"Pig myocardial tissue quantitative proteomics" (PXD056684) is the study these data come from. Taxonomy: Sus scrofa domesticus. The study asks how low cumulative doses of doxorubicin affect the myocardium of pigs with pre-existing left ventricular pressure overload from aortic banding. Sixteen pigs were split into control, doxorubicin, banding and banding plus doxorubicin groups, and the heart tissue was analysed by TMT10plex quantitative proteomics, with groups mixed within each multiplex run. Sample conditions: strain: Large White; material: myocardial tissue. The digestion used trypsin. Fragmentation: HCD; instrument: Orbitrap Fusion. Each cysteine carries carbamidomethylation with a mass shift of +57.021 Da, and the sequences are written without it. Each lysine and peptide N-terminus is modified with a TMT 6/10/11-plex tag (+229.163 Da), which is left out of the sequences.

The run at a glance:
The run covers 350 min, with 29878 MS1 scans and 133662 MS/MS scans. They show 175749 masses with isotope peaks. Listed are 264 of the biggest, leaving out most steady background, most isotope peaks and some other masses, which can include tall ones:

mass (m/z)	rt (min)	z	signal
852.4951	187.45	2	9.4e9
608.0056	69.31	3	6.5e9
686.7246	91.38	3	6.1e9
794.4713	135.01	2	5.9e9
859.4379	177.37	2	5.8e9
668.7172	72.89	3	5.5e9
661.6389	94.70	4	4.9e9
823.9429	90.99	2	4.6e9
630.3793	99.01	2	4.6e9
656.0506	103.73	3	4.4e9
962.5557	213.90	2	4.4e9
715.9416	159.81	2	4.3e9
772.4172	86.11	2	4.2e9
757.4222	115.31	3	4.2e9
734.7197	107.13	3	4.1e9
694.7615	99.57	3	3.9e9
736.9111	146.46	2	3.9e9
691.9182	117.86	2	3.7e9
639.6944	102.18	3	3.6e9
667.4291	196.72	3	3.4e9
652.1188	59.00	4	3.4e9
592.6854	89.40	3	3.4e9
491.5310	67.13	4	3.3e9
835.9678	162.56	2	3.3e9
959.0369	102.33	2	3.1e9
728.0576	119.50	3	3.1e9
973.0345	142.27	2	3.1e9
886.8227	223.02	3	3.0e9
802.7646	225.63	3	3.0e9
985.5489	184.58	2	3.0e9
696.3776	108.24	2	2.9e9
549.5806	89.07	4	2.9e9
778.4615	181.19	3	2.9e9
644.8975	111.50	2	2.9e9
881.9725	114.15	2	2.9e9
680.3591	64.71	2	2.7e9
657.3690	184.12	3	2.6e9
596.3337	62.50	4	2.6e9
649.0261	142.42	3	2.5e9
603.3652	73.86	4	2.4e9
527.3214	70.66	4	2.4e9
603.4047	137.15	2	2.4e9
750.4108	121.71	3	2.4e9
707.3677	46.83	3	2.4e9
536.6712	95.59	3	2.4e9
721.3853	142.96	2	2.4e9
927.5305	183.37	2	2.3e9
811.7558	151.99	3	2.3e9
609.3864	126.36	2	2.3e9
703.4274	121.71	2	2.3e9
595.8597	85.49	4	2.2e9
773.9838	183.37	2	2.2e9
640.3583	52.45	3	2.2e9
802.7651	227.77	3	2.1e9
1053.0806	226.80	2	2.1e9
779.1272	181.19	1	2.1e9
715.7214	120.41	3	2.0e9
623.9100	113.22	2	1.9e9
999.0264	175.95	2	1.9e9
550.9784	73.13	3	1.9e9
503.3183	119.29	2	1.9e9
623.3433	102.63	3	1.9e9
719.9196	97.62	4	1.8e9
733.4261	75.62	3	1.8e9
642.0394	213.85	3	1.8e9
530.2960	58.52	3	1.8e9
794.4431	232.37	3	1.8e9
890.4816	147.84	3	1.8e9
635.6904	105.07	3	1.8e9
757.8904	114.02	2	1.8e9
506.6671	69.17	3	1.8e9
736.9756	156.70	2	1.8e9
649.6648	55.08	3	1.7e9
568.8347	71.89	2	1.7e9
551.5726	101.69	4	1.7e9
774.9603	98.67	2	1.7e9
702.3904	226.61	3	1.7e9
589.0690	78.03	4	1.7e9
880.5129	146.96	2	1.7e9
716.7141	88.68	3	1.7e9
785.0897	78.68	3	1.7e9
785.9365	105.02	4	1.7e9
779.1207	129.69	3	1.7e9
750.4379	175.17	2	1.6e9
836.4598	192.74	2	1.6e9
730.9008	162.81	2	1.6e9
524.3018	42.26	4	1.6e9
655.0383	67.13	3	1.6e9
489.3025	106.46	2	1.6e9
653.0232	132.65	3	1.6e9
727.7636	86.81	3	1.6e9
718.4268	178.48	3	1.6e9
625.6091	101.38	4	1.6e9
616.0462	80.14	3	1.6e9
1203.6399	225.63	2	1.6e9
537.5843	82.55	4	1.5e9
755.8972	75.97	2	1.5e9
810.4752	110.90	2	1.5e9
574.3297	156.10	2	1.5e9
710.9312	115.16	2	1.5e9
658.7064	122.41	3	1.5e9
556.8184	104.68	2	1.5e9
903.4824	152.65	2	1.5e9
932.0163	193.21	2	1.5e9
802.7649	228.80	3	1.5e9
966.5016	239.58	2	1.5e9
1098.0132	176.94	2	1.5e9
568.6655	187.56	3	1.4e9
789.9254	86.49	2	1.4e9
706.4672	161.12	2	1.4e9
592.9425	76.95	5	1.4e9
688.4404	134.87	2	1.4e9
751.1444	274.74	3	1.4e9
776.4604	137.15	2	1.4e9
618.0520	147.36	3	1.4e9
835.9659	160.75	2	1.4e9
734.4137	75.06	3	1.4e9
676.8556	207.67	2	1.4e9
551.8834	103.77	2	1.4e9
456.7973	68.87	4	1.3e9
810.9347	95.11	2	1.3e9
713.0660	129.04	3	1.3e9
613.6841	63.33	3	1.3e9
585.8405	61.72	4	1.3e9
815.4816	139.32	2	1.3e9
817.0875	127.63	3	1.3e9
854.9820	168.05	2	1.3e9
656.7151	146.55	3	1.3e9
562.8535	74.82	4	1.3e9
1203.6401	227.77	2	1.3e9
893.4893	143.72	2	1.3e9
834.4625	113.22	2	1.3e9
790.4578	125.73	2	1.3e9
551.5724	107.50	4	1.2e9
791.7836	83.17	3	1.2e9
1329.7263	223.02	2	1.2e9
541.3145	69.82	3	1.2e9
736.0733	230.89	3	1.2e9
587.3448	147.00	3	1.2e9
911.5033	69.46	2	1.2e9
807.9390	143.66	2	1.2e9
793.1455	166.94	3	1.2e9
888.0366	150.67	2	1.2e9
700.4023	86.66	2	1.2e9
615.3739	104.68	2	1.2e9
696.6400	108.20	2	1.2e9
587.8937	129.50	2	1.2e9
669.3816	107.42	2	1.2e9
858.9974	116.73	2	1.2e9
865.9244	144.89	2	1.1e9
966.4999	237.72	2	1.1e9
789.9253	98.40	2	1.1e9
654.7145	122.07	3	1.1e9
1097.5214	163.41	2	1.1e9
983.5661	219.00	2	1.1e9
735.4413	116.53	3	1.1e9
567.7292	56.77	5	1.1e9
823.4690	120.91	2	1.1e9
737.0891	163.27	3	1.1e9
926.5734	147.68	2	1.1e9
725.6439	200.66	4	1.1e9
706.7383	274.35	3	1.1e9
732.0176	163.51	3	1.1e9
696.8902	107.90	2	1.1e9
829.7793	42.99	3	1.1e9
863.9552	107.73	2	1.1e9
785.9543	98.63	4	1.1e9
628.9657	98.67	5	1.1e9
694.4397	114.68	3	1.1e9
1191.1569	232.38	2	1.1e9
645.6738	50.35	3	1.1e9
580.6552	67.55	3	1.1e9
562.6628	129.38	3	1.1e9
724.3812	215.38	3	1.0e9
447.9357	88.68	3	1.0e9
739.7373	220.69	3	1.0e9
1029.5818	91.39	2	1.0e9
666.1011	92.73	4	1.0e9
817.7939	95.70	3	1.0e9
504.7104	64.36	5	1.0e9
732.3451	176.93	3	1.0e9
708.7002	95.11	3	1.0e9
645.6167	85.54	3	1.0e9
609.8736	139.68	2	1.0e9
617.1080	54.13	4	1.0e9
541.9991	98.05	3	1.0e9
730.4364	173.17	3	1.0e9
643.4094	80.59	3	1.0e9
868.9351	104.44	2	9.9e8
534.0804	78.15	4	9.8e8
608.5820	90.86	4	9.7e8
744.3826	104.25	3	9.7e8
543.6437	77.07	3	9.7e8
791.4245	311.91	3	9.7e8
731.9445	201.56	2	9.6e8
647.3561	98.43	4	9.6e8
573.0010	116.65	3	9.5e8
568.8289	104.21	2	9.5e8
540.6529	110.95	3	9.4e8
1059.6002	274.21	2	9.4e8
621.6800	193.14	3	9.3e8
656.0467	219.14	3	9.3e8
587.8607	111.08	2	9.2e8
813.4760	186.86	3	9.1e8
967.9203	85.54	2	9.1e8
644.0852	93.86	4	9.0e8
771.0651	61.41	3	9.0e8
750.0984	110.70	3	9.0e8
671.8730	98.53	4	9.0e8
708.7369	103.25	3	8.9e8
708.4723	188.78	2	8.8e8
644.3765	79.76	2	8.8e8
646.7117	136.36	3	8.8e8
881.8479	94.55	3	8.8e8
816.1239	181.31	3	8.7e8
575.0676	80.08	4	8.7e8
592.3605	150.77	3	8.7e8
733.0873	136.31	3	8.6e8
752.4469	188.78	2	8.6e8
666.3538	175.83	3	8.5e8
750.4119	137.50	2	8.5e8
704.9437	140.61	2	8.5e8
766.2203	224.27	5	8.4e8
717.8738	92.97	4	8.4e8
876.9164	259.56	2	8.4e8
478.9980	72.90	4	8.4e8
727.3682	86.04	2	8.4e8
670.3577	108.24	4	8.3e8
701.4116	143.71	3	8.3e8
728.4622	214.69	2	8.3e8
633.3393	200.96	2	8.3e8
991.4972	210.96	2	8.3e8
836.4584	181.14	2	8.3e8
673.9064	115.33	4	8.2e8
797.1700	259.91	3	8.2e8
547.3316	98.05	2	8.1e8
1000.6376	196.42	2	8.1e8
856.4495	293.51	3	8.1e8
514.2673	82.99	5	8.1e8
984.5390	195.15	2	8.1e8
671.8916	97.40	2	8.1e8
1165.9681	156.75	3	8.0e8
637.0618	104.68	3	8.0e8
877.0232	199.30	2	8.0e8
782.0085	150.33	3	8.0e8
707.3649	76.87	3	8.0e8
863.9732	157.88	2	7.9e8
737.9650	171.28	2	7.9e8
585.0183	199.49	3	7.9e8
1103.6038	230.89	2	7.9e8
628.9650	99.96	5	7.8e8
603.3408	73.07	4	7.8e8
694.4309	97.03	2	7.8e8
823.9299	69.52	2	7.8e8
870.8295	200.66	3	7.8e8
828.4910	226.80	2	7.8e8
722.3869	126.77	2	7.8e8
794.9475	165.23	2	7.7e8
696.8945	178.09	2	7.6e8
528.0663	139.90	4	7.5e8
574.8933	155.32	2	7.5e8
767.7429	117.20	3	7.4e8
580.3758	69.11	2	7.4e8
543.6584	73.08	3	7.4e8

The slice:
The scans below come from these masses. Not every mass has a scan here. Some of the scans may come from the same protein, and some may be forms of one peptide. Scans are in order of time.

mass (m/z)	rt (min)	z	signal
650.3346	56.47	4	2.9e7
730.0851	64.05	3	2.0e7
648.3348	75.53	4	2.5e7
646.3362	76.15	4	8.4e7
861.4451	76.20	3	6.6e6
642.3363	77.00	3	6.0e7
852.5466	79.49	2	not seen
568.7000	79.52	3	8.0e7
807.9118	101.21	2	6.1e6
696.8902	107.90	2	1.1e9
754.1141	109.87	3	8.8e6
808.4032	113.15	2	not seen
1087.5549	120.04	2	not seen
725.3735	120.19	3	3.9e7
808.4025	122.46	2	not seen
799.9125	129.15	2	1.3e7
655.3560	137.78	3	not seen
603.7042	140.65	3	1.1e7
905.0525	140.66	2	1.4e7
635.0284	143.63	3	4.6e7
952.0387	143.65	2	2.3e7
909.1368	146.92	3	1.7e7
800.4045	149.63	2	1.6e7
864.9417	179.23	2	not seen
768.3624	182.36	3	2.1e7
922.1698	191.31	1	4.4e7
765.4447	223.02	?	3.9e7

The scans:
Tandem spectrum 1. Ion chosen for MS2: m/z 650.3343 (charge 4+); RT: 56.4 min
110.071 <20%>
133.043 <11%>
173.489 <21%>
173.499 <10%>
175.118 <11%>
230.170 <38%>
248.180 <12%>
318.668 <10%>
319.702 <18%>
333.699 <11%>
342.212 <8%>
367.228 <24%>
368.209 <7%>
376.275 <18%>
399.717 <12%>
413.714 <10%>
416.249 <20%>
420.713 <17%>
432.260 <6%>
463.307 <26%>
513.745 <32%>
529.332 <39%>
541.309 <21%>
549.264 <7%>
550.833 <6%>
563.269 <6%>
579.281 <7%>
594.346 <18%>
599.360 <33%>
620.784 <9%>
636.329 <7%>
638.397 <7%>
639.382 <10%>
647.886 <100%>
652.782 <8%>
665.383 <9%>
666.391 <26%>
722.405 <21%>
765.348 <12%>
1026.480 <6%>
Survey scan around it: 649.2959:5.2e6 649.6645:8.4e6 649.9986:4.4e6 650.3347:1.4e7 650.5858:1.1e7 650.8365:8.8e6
Peptide: WLHCM[+15.9949]TDDPPTTKPPTAR, 99%
What each peak is: 110.071 (imm. H), 133.043 (imm. C(cam)), 175.118 (y1), 230.170 (tag ion), 333.699 (b3++), 413.714 (b4++), 416.249 (b1), 432.260 (y10+++), 529.332 (b2), 541.309 (y5), 550.833 (y8++), 599.360 (y9++), 638.397 (a3), 647.886 (y10++), 652.782 (b8++), 666.391 (b3)
Probable second peptide in the scan: HPGDFGADAQGAMSK, 3+, precursor 649.66. Ions: 376.275 (y1), 463.307 (y2), 594.346 (y3), 636.329 (b4), 665.383 (y4), 722.405 (y5), 1026.480 (b8)

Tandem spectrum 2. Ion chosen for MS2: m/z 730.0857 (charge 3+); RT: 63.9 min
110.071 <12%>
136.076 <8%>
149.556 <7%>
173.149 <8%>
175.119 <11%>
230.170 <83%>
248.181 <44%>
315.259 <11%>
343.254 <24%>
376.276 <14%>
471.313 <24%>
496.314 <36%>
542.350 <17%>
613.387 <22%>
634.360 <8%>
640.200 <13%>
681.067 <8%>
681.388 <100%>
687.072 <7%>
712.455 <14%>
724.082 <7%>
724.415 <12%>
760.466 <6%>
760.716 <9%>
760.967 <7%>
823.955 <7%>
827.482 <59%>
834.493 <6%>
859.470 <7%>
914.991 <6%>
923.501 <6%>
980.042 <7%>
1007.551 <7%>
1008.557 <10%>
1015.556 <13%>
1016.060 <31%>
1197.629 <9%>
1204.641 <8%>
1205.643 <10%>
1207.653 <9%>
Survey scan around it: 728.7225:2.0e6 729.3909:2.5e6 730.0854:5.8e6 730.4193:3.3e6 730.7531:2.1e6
Peptide: LQAAVDGPTDKKEE, 99%
What each peak is: 230.170 (tag ion), 315.259 (a1), 343.254 (b1), 471.313 (b2), 496.314 (y4++), 542.350 (b3), 613.387 (b4), 634.360 (y3), 681.388 (y8++), 712.455 (b5), 724.082 (p-H2O+++), 724.415 (p-NH3+++), 823.955 (y11++), 827.482 (b6), 859.470 (y12++), 914.991 (y13-NH3++), 923.501 (y13++), 1197.629 (b10)

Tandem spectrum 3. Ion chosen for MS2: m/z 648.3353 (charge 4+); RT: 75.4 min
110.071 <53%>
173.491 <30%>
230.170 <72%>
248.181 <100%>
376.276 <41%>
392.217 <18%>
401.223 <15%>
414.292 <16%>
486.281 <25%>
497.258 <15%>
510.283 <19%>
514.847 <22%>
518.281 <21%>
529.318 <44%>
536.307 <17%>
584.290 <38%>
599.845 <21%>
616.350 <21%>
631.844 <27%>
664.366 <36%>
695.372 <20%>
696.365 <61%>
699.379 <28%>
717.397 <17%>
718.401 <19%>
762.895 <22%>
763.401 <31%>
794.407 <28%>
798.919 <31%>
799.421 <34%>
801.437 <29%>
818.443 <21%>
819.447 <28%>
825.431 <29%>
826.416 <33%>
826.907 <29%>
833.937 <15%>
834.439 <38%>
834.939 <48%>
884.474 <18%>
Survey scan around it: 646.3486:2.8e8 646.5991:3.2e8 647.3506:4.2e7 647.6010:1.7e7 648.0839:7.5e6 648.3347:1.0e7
Peptide: unknown

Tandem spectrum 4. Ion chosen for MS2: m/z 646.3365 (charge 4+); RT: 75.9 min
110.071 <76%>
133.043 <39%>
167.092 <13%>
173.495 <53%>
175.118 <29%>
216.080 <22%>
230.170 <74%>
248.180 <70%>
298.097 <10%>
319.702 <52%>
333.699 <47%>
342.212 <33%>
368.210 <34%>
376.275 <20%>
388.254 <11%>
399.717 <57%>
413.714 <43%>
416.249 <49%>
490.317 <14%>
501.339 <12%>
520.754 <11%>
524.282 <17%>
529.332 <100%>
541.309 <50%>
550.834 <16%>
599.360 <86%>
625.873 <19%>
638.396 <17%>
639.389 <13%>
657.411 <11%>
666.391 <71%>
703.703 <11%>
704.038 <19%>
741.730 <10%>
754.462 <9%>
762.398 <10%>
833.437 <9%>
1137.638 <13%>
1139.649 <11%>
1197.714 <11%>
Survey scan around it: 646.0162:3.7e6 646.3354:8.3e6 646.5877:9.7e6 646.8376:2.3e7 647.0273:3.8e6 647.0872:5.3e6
Compared with scan 1, this peptide measures about 15.99 Da lighter. The peaks in common include that scan's b2, b3, b3++, b4++, y1, y5, y8++ and y9++.
Peptide: WLHCMTDDPPTTKPPTAR, 90%
What each peak is: 110.071 (imm. H), 133.043 (imm. C(cam)), 175.118 (y1), 230.170 (tag ion), 298.097 (HC internal), 333.699 (b3++), 388.254 (a1), 413.714 (b4++), 416.249 (b1), 501.339 (a2), 520.754 (b6-H2O++), 524.282 (y5-NH3), 529.332 (b2), 541.309 (y5), 550.834 (y8++), 599.360 (y9++), 638.396 (a3), 657.411 (PTTK internal), 666.391 (b3), 754.462 (PPTTK internal), 1197.714 (y9)

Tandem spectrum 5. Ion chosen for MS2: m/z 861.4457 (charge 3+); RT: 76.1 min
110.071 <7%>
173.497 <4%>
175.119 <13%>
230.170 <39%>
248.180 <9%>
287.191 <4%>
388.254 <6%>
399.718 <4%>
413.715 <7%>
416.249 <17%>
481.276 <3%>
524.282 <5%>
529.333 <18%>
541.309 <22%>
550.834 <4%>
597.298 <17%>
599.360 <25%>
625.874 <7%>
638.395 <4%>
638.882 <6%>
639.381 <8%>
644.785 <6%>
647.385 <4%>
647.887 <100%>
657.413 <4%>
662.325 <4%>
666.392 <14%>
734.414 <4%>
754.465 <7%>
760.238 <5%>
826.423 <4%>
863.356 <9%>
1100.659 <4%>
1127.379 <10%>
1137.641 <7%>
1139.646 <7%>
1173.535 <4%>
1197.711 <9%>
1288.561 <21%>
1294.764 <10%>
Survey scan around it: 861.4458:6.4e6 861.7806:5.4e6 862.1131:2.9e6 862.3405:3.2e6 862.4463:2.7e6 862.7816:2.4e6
The same neutral mass as scan 4, at another charge and at about the same time. Shared peaks include scan 4's b2, b3, b4++, y1, y5, y8++, y9 and y9++.
Peptide: WLHCMTDDPPTTKPPTAR, 99%
What each peak is: 110.071 (imm. H), 175.119 (y1), 230.170 (tag ion), 388.254 (a1), 413.715 (b4++), 416.249 (b1), 524.282 (y5-NH3), 529.333 (b2), 541.309 (y5), 550.834 (y8++), 599.360 (y9++), 638.395 (a3), 638.882 (y10-H2O++), 639.381 (y10-H2O++ 13C), 644.785 (b8++), 647.887 (y10++), 657.413 (PTTK internal), 666.392 (b3), 754.465 (PPTTK internal), 826.423 (b4), 1100.659 (y8), 1173.535 (b7), 1197.711 (y9), 1288.561 (b8), 1294.764 (y10)

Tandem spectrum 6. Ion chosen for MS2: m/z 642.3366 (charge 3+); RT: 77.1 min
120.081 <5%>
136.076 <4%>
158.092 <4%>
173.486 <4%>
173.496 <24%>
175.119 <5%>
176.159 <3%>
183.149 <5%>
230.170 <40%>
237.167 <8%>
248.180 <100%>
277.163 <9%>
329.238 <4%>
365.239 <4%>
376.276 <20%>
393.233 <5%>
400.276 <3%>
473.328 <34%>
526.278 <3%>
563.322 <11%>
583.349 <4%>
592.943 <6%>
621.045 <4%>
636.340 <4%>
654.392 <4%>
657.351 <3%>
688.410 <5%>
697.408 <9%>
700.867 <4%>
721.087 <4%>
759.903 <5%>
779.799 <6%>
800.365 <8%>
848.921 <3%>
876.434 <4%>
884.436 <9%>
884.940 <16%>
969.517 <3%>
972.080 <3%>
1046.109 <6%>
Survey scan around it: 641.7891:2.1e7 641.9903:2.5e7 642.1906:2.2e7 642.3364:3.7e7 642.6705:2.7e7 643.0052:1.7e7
Peptide: YYEDNKQFFGR, 90%
What each peak is: 120.081 (imm. F), 136.076 (imm. Y), 158.092 (y1-NH3), 175.119 (y1), 230.170 (tag ion), 365.239 (a1), 393.233 (b1), 526.278 (y4), 563.322 (y7++), 636.340 (b6++), 657.351 (a3), 800.365 (b4)

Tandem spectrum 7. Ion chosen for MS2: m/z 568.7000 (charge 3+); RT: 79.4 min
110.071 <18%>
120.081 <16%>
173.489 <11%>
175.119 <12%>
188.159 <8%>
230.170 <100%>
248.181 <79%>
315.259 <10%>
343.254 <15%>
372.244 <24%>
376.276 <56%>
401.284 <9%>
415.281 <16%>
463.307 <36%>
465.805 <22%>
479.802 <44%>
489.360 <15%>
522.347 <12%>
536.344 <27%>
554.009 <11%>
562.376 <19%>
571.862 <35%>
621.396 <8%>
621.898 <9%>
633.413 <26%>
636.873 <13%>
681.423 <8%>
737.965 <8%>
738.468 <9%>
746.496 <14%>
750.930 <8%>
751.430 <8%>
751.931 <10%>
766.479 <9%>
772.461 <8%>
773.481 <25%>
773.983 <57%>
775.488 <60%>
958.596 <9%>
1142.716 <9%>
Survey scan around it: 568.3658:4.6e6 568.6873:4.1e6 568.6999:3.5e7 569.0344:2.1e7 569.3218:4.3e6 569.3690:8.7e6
Peptide: LKEELAVSK, 99%
What each peak is: 230.170 (tag ion), 315.259 (a1), 343.254 (b1), 376.276 (y1), 415.281 (b3++), 463.307 (y2), 479.802 (b4++), 536.344 (b5++), 562.376 (y3), 571.862 (b6++), 621.396 (b7++), 621.898 (b7++ 13C), 633.413 (y4), 681.423 (y8++), 746.496 (y5), 958.596 (b4), 1142.716 (b6)

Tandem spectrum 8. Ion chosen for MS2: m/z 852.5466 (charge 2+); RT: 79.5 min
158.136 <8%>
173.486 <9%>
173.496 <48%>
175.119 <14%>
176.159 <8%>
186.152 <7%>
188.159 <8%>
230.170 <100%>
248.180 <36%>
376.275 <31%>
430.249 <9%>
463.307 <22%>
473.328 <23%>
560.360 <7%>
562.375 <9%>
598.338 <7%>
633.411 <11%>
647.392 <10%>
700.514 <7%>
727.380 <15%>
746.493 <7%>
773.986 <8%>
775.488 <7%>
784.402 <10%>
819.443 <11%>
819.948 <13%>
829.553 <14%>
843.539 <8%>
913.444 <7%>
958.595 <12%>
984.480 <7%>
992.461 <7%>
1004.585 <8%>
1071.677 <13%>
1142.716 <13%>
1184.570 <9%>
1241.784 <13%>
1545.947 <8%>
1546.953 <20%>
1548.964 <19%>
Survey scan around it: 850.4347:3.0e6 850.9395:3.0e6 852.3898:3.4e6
Same neutral mass as scan 7, in a different charge state and at about the same time. Shared peaks include scan 7's b4, b6, y1, y2, y3, y4 and y5.
Peptide: LKEELAVSK, 99%
What each peak is: 230.170 (tag ion), 376.275 (y1), 463.307 (y2), 562.375 (y3), 633.411 (y4), 700.514 (b2), 746.493 (y5), 829.553 (b3), 843.539 (p-H2O++), 958.595 (b4), 1004.585 (y7), 1071.677 (b5), 1142.716 (b6), 1241.784 (b7)

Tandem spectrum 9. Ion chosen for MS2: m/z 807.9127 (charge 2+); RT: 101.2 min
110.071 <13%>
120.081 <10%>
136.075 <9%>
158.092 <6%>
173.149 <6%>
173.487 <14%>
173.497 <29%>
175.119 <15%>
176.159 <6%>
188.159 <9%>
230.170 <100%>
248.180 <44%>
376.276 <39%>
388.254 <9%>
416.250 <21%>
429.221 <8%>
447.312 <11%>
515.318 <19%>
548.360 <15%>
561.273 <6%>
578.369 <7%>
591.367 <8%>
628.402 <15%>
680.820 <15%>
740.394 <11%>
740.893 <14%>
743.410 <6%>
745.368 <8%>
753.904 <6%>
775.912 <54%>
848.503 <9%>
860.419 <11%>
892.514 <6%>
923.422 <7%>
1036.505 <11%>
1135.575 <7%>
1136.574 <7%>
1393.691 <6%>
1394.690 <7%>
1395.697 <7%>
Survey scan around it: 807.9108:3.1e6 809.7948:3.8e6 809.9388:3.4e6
Peptide: WVIYTTEM[+15.9949]NGR, 99%
What each peak is: 136.075 (imm. Y), 158.092 (y1-NH3), 175.119 (y1), 230.170 (tag ion), 388.254 (a1), 416.250 (b1), 429.221 (y4-CH4SO), 515.318 (b2), 628.402 (b3), 775.912 (p-CH4SO++), 892.514 (b5), 923.422 (y8-CH4SO), 1036.505 (y9-CH4SO), 1135.575 (y10-CH4SO), 1136.574 (y10-CH4SO 13C)

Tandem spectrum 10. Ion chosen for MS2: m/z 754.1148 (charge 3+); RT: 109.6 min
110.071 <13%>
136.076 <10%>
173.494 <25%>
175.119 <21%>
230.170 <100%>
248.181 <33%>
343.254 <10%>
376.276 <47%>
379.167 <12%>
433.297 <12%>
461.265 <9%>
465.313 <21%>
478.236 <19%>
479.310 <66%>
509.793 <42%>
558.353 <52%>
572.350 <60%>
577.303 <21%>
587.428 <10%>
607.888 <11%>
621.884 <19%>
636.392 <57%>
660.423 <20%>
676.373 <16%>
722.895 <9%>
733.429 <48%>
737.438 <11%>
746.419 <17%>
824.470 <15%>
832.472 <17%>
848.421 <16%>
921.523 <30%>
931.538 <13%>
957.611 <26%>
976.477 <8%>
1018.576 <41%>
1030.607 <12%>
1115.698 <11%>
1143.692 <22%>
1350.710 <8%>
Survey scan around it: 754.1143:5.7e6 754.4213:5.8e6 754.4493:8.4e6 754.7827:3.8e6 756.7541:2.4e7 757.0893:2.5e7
Peptide: KIQEWVPPSTPYK, 99%
What each peak is: 136.076 (imm. Y), 230.170 (tag ion), 376.276 (y1), 461.265 (y6++), 479.310 (b4++), 509.793 (y7++), 572.350 (b5++), 587.428 (b1), 621.884 (b6++), 636.392 (y3), 737.438 (y4), 824.470 (y5), 921.523 (y6), 957.611 (b4), 1018.576 (y7), 1115.698 (a5), 1143.692 (b5)

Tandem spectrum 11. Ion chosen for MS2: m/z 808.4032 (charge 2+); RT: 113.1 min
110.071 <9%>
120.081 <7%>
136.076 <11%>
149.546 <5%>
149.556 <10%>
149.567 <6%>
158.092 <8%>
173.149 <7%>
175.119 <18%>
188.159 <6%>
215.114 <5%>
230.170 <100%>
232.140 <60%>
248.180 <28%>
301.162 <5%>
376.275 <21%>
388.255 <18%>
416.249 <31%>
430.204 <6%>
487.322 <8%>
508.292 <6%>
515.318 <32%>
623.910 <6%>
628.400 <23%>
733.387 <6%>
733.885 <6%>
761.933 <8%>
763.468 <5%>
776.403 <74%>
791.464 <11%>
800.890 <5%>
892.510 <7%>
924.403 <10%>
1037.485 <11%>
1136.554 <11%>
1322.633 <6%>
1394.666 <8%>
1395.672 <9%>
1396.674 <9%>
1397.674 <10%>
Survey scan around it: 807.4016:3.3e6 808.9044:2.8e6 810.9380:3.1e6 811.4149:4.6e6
Against scan 9, this peptide measures about 0.98 Da heavier. Shared peaks include that scan's b1, b2, b3, b5 and y1.
Peptide: WVIYTTEM[+15.9949]N[+0.9840]GR, 90%
What each peak is: 136.076 (imm. Y), 158.092 (y1-NH3), 175.119 (y1), 215.114 (y2-NH3), 230.170 (tag ion), 232.140 (y2), 388.255 (a1), 416.249 (b1), 430.204 (y4-CH4SO), 487.322 (a2), 515.318 (b2), 628.400 (b3), 763.468 (a4), 776.403 (p-CH4SO++), 791.464 (b4), 892.510 (b5), 924.403 (y8-CH4SO), 1037.485 (y9-CH4SO), 1136.554 (y10-CH4SO)

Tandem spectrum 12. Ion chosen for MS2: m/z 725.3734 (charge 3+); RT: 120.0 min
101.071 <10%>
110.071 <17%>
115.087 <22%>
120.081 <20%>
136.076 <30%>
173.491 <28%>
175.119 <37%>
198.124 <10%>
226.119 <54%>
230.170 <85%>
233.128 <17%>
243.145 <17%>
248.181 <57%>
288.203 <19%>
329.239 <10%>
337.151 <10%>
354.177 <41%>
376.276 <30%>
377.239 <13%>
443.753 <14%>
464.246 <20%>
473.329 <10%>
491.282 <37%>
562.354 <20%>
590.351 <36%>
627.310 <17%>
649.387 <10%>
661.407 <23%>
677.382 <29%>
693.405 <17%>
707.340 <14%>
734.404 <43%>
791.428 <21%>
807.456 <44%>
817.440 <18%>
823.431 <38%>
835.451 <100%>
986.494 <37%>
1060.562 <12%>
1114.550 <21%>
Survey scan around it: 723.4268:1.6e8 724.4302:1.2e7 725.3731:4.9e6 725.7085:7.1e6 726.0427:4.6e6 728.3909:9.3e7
Peptide: FNVSGTPQQYVPYSTTR, 99%
What each peak is: 101.071 (imm. Q), 120.081 (imm. F), 136.076 (imm. Y), 175.119 (y1), 198.124 (PQ-CO internal), 226.119 (PQ internal), 230.170 (tag ion), 354.177 (PQQ internal), 377.239 (b1), 464.246 (y4), 491.282 (b2), 562.354 (a3), 590.351 (b3), 627.310 (y5), 649.387 (a4), 677.382 (b4), 707.340 (y6-NH3), 734.404 (b5), 807.456 (a6), 817.440 (b6-H2O), 823.431 (y7), 835.451 (b6), 986.494 (y8), 1060.562 (b8), 1114.550 (y9)

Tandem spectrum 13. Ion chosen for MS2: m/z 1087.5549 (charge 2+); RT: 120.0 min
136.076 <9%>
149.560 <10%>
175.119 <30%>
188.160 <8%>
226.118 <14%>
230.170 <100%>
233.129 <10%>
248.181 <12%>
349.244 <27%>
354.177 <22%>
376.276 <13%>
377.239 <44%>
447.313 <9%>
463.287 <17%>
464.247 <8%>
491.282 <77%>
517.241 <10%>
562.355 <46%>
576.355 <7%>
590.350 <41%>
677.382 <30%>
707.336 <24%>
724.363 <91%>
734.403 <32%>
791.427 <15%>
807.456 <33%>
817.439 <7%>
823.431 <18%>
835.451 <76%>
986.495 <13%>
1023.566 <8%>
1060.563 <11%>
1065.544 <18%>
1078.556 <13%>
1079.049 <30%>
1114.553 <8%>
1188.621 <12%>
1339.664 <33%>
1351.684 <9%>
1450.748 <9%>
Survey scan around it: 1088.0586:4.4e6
Same neutral mass as scan 12, at another charge and at about the same time. Recurring here: that scan's b5, b6, b8, y1, y4, y7, y8 and y9.
Peptide: FNVSGTPQQYVPYSTTR, 99%
What each peak is: 136.076 (imm. Y), 175.119 (y1), 226.118 (PQ internal), 230.170 (tag ion), 349.244 (a1), 354.177 (PQQ internal), 377.239 (b1), 463.287 (a2), 464.247 (y4), 491.282 (b2), 517.241 (PQQY internal), 562.355 (a3), 590.350 (b3), 677.382 (b4), 707.336 (y6-NH3), 724.363 (y6), 734.403 (b5), 807.456 (a6), 817.439 (b6-H2O), 823.431 (y7), 835.451 (b6), 986.495 (y8), 1060.563 (b8), 1078.556 (p-H2O++), 1079.049 (p-NH3++), 1114.553 (y9), 1188.621 (b9), 1339.664 (y11), 1351.684 (b10), 1450.748 (b11)

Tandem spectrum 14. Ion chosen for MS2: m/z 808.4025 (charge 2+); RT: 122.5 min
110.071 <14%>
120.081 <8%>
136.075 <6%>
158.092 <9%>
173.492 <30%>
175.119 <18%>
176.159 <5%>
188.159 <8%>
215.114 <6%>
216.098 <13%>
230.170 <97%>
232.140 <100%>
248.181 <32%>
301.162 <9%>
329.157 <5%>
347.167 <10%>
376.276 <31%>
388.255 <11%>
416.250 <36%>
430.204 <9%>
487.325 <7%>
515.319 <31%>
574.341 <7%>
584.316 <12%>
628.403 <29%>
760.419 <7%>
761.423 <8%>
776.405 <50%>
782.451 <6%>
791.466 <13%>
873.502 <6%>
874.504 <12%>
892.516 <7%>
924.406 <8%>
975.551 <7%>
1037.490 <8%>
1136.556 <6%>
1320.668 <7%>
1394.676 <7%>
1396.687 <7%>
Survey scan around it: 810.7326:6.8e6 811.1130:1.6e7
Same precursor as scan 11, but 9 min later. The peaks in common include that scan's b1, b2, b3, b4, b5, y1 and y2.
Peptide: WVIYTTEM[+15.9949]N[+0.9840]GR, 99%
What each peak is: 136.075 (imm. Y), 158.092 (y1-NH3), 175.119 (y1), 215.114 (y2-NH3), 230.170 (tag ion), 232.140 (y2), 329.157 (y3-H2O), 347.167 (y3), 388.255 (a1), 416.250 (b1), 430.204 (y4-CH4SO), 487.325 (a2), 515.319 (b2), 628.403 (b3), 776.405 (p-CH4SO++), 791.466 (b4), 874.504 (b5-H2O), 892.516 (b5), 924.406 (y8-CH4SO), 975.551 (b6-H2O), 1037.490 (y9-CH4SO), 1136.556 (y10-CH4SO), 1320.668 (b9-CH4SO)

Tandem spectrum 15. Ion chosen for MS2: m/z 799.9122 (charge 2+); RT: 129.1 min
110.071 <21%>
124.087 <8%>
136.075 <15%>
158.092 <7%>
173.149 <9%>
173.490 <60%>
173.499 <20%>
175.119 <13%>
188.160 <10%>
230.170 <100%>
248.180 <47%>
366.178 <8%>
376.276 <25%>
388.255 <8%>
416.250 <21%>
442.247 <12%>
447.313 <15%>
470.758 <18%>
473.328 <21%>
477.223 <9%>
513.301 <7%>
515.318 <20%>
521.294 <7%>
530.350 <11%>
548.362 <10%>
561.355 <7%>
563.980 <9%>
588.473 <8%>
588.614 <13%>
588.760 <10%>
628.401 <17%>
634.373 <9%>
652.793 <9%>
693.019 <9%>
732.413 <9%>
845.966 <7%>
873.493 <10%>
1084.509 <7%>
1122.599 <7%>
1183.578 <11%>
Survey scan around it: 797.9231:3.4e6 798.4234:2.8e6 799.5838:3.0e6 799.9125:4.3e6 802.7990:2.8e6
Against scan 9, the neutral mass is about 16.00 Da lighter. Shared peaks include scan 9's b1, b2, b3 and y1.
Peptide: WVIYTTEMNGR, 99%
What each peak is: 136.075 (imm. Y), 158.092 (y1-NH3), 175.119 (y1), 230.170 (tag ion), 388.255 (a1), 416.250 (b1), 477.223 (y4), 515.318 (b2), 628.401 (b3), 1084.509 (y9), 1122.599 (b7), 1183.578 (y10)

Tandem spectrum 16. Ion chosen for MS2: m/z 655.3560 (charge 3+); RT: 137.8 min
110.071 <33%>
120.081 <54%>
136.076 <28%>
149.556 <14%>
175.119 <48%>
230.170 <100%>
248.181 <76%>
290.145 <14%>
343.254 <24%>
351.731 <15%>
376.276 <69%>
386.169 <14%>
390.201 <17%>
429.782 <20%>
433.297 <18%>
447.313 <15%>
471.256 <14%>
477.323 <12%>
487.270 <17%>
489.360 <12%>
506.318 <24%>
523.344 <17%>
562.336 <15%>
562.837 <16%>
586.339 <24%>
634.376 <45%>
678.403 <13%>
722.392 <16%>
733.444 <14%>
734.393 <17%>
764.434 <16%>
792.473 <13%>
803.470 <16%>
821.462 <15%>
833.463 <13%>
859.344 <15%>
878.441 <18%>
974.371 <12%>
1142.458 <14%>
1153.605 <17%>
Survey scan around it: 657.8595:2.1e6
Peptide: EQVAQQAFVFGQNLR, 90%
What each peak is: 120.081 (imm. F), 175.119 (y1), 230.170 (tag ion), 487.270 (b2), 586.339 (b3), 734.393 (y6), 833.463 (y7)

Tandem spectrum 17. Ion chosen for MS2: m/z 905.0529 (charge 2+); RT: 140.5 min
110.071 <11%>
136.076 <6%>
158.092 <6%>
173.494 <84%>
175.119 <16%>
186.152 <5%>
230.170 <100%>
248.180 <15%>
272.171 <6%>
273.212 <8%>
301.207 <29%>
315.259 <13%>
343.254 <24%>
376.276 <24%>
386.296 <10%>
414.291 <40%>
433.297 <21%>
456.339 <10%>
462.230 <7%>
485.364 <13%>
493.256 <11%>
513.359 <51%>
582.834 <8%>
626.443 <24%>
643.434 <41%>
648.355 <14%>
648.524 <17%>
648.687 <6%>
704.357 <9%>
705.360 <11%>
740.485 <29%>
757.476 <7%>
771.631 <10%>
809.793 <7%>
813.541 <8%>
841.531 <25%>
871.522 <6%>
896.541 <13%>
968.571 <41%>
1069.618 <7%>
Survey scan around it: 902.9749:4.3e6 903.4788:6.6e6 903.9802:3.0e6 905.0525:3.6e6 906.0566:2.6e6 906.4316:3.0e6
Peptide: ALVLNTPNNPLGK, 99%
What each peak is: 230.170 (tag ion), 273.212 (a1), 301.207 (b1), 376.276 (y1), 386.296 (a2), 414.291 (b2), 433.297 (y2), 485.364 (a3), 513.359 (b3), 626.443 (b4), 643.434 (y4), 740.485 (b5), 757.476 (y5), 813.541 (a6), 841.531 (b6), 871.522 (y6), 896.541 (p-NH3++), 968.571 (y7), 1069.618 (y8)

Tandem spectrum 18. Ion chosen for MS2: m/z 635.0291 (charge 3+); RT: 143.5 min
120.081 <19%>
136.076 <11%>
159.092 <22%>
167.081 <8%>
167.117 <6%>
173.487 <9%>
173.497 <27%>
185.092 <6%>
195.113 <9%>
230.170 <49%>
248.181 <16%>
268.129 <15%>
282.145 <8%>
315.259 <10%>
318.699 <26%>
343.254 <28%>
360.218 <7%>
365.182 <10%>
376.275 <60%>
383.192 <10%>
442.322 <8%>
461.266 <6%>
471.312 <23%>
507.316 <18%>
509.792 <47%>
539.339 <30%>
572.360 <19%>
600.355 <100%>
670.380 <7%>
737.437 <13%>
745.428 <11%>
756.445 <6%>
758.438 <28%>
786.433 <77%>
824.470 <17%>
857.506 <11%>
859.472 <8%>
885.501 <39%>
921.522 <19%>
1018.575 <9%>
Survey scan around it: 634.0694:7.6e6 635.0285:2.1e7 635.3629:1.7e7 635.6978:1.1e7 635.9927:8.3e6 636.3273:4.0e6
Relative to scan 10, the neutral mass is about 357.26 Da lighter. The peaks in common include scan 10's y1, y4, y5, y6, y6++, y7 and y7++. Moved by the same mass: scan 10's b4 to 600.355 (b3 here), b5 to 786.433 (b4 here).
Peptide: IQEWVPPSTPYK, 99%
What each peak is: 136.076 (imm. Y), 159.092 (imm. W), 167.081 (PS-H2O internal), 167.117 (PP-CO internal), 185.092 (PS internal), 195.113 (PP internal), 230.170 (tag ion), 282.145 (PPS internal), 315.259 (a1), 318.699 (y3++), 343.254 (b1), 360.218 (y4-H2O++), 376.275 (y1), 383.192 (PPST internal), 461.266 (y6++), 471.312 (b2), 509.792 (y7++), 539.339 (y2), 572.360 (a3), 600.355 (b3), 737.437 (y4), 758.438 (a4), 786.433 (b4), 824.470 (y5), 857.506 (a5), 885.501 (b5), 921.522 (y6), 1018.575 (y7)

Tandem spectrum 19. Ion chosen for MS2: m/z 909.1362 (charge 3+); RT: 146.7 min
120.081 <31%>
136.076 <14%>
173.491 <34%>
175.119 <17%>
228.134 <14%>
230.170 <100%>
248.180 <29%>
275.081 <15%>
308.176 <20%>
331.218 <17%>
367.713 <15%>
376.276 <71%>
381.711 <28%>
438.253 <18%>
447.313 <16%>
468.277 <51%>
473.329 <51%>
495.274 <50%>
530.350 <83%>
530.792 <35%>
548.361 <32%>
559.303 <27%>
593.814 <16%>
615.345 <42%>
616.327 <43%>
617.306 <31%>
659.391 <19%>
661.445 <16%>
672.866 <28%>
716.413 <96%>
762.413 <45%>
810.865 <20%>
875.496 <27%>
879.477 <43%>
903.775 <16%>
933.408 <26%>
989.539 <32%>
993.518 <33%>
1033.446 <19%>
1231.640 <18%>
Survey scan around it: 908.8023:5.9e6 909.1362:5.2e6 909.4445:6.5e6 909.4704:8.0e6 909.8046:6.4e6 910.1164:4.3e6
Peptide: THFFLNAGNLCNLNYGEGPK as its M+1 isotope, 90%
What each peak is: 120.081 (imm. F), 136.076 (imm. Y), 228.134 (LN internal), 230.170 (tag ion), 275.081 (CN internal), 308.176 (b3++), 331.218 (b1), 376.276 (y1), 381.711 (b4++), 438.253 (b5++), 468.277 (b2), 473.329 (y2), 495.274 (b6++), 530.350 (y3), 530.792 (b7++), 559.303 (b8++), 615.345 (b3), 616.327 (b9++), 659.391 (y4), 672.866 (b10++), 716.413 (y5), 762.413 (b4), 875.496 (b5), 879.477 (y6), 989.539 (b6), 993.518 (y7), 1231.640 (b9)

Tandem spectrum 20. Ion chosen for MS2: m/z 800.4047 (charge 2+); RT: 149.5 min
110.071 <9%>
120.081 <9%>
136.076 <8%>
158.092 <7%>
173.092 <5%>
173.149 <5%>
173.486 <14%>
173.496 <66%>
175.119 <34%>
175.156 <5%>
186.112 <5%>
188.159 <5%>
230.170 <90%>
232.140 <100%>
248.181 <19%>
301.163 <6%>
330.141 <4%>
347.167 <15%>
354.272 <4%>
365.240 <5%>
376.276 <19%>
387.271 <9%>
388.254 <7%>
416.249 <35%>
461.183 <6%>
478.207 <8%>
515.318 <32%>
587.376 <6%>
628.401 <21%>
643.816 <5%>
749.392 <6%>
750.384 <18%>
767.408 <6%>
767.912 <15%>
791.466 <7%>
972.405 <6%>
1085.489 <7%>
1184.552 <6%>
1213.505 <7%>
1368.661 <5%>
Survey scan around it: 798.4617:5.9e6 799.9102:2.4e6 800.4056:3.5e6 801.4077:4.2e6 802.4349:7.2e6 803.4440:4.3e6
Relative to scan 15, this peptide measures about 0.99 Da heavier. Shared peaks include scan 15's b1, b2, b3 and y1. Moved by the same mass: that scan's y4 to 478.207, y9 to 1085.489, y10 to 1184.552.
Peptide: WVIYTTEMN[+0.9840]GR, 99%
What each peak is: 136.076 (imm. Y), 158.092 (y1-NH3), 175.119 (y1), 230.170 (tag ion), 232.140 (y2), 330.141 (y3-NH3), 347.167 (y3), 388.254 (a1), 416.249 (b1), 461.183 (y4-NH3), 478.207 (y4), 515.318 (b2), 628.401 (b3), 791.466 (b4), 972.405 (y8), 1085.489 (y9), 1184.552 (y10), 1368.661 (b9)

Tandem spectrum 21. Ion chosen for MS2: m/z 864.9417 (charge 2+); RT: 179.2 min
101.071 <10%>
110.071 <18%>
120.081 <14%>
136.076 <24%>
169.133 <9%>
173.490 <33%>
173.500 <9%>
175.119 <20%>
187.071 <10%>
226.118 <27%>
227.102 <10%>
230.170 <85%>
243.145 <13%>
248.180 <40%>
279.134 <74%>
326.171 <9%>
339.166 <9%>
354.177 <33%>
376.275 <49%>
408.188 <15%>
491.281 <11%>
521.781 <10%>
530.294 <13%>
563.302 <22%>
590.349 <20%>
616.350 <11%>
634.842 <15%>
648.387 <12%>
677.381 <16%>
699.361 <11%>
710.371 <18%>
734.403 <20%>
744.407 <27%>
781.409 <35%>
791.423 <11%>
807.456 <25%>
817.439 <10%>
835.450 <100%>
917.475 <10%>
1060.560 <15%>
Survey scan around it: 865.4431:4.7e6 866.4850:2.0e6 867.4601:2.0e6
Compared with scan 13, this peptide measures about 445.23 Da lighter. Shared peaks include that scan's b2, b3, b4, b5, b6 and b8. Shifted by that mass: that scan's y6 to 279.134 (y2 here).
Peptide: FNVSGTPQQYVPY, 99%
What each peak is: 101.071 (imm. Q), 120.081 (imm. F), 136.076 (imm. Y), 230.170 (tag ion), 279.134 (y2), 354.177 (PQQ internal), 491.281 (b2), 590.349 (b3), 677.381 (b4), 734.403 (b5), 807.456 (a6), 817.439 (b6-H2O), 835.450 (b6), 1060.560 (b8)

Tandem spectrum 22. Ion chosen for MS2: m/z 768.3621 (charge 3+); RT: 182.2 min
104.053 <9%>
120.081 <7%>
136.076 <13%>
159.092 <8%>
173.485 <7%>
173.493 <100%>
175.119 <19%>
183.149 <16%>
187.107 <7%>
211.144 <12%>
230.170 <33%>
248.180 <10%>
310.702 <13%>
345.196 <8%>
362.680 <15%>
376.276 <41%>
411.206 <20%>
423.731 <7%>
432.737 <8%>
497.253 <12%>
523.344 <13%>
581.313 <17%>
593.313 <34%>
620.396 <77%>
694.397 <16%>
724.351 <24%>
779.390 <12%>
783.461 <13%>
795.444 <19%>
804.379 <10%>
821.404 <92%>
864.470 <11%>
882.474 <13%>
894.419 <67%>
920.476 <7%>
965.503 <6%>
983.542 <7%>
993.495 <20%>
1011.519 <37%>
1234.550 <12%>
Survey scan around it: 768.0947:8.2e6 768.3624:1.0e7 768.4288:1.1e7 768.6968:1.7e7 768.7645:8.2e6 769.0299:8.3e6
Peptide: DTFWDVDGSMVPPEWHR, 99%
What each peak is: 104.053 (imm. M), 120.081 (imm. F), 159.092 (imm. W), 175.119 (y1), 230.170 (tag ion), 345.196 (b1), 362.680 (y5++), 411.206 (y6++), 593.313 (b3), 724.351 (y5), 779.390 (b4), 804.379 (y6-NH3), 821.404 (y6), 894.419 (b5), 920.476 (y7), 993.495 (b6), 1234.550 (b9-H2O)
Probable second peptide in the scan: STYLTSEPIVAQYPFK, 3+, precursor 768.09. Ions: 376.276 (y1), 523.344 (y2), 581.313 (b3), 620.396 (y3), 694.397 (b4), 783.461 (y4), 795.444 (b5), 882.474 (b6), 1011.519 (b7)

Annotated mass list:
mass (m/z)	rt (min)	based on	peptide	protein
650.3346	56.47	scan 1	WLHCM[+15.9949]TDDPPTTKPPTAR	NDUFA12
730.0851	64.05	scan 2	LQAAVDGPTDKKEE	B-cell receptor-associated protein (A0A480VNC1)
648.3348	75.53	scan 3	unknown	-
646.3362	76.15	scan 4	WLHCMTDDPPTTKPPTAR	NDUFA12
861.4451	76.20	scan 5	WLHCMTDDPPTTKPPTAR	NDUFA12
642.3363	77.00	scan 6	YYEDNKQFFGR	NDUFA12
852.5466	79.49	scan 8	LKEELAVSK	B-cell receptor-associated protein (A0A480VNC1)
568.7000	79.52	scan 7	LKEELAVSK	B-cell receptor-associated protein (A0A480VNC1)
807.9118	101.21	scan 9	WVIYTTEM[+15.9949]NGR	NDUFA12
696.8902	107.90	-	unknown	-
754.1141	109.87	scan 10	KIQEWVPPSTPYK	NDUFA12
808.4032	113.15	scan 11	WVIYTTEM[+15.9949]N[+0.9840]GR	NDUFA12
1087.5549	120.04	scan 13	FNVSGTPQQYVPYSTTR	NDUFA12
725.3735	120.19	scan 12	FNVSGTPQQYVPYSTTR	NDUFA12
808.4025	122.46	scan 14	WVIYTTEM[+15.9949]N[+0.9840]GR	NDUFA12
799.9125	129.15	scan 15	WVIYTTEMNGR	NDUFA12
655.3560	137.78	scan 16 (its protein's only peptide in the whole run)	EQVAQQAFVFGQNLR	RANBP3 (rests on one peptide)
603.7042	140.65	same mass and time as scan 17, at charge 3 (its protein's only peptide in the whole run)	ALVLNTPNNPLGK	KYAT1 (rests on one peptide)
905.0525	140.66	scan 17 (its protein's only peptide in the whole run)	ALVLNTPNNPLGK	KYAT1 (rests on one peptide)
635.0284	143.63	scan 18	IQEWVPPSTPYK	NDUFA12
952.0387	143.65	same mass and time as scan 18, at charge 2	IQEWVPPSTPYK	NDUFA12
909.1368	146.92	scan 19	THFFLNAGNLCNLNYGEGPK as its M+1 isotope	PARVB
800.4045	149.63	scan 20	WVIYTTEMN[+0.9840]GR	NDUFA12
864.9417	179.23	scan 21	FNVSGTPQQYVPY	NDUFA12
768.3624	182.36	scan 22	DTFWDVDGSMVPPEWHR	NDUFA12
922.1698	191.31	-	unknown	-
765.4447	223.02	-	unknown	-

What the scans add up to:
- Scans 1, 4, 5, 6, 9, 10, 11, 12, 13, 14, 15, 18, 20, 21 and 22: 8 peptides of NADH dehydrogenase [ubiquinone] 1 alpha subcomplex subunit 12 (NDUFA12, A0A4X1SJF2). These scans cover residues 48-58, 61-106, 115-131 and 133-145 of its 145 residues.
- Scans 2, 7 and 8: 2 peptides of B-cell receptor-associated protein (A0A480VNC1). These scans cover residues 276-284 and 318-331 of its 331 residues.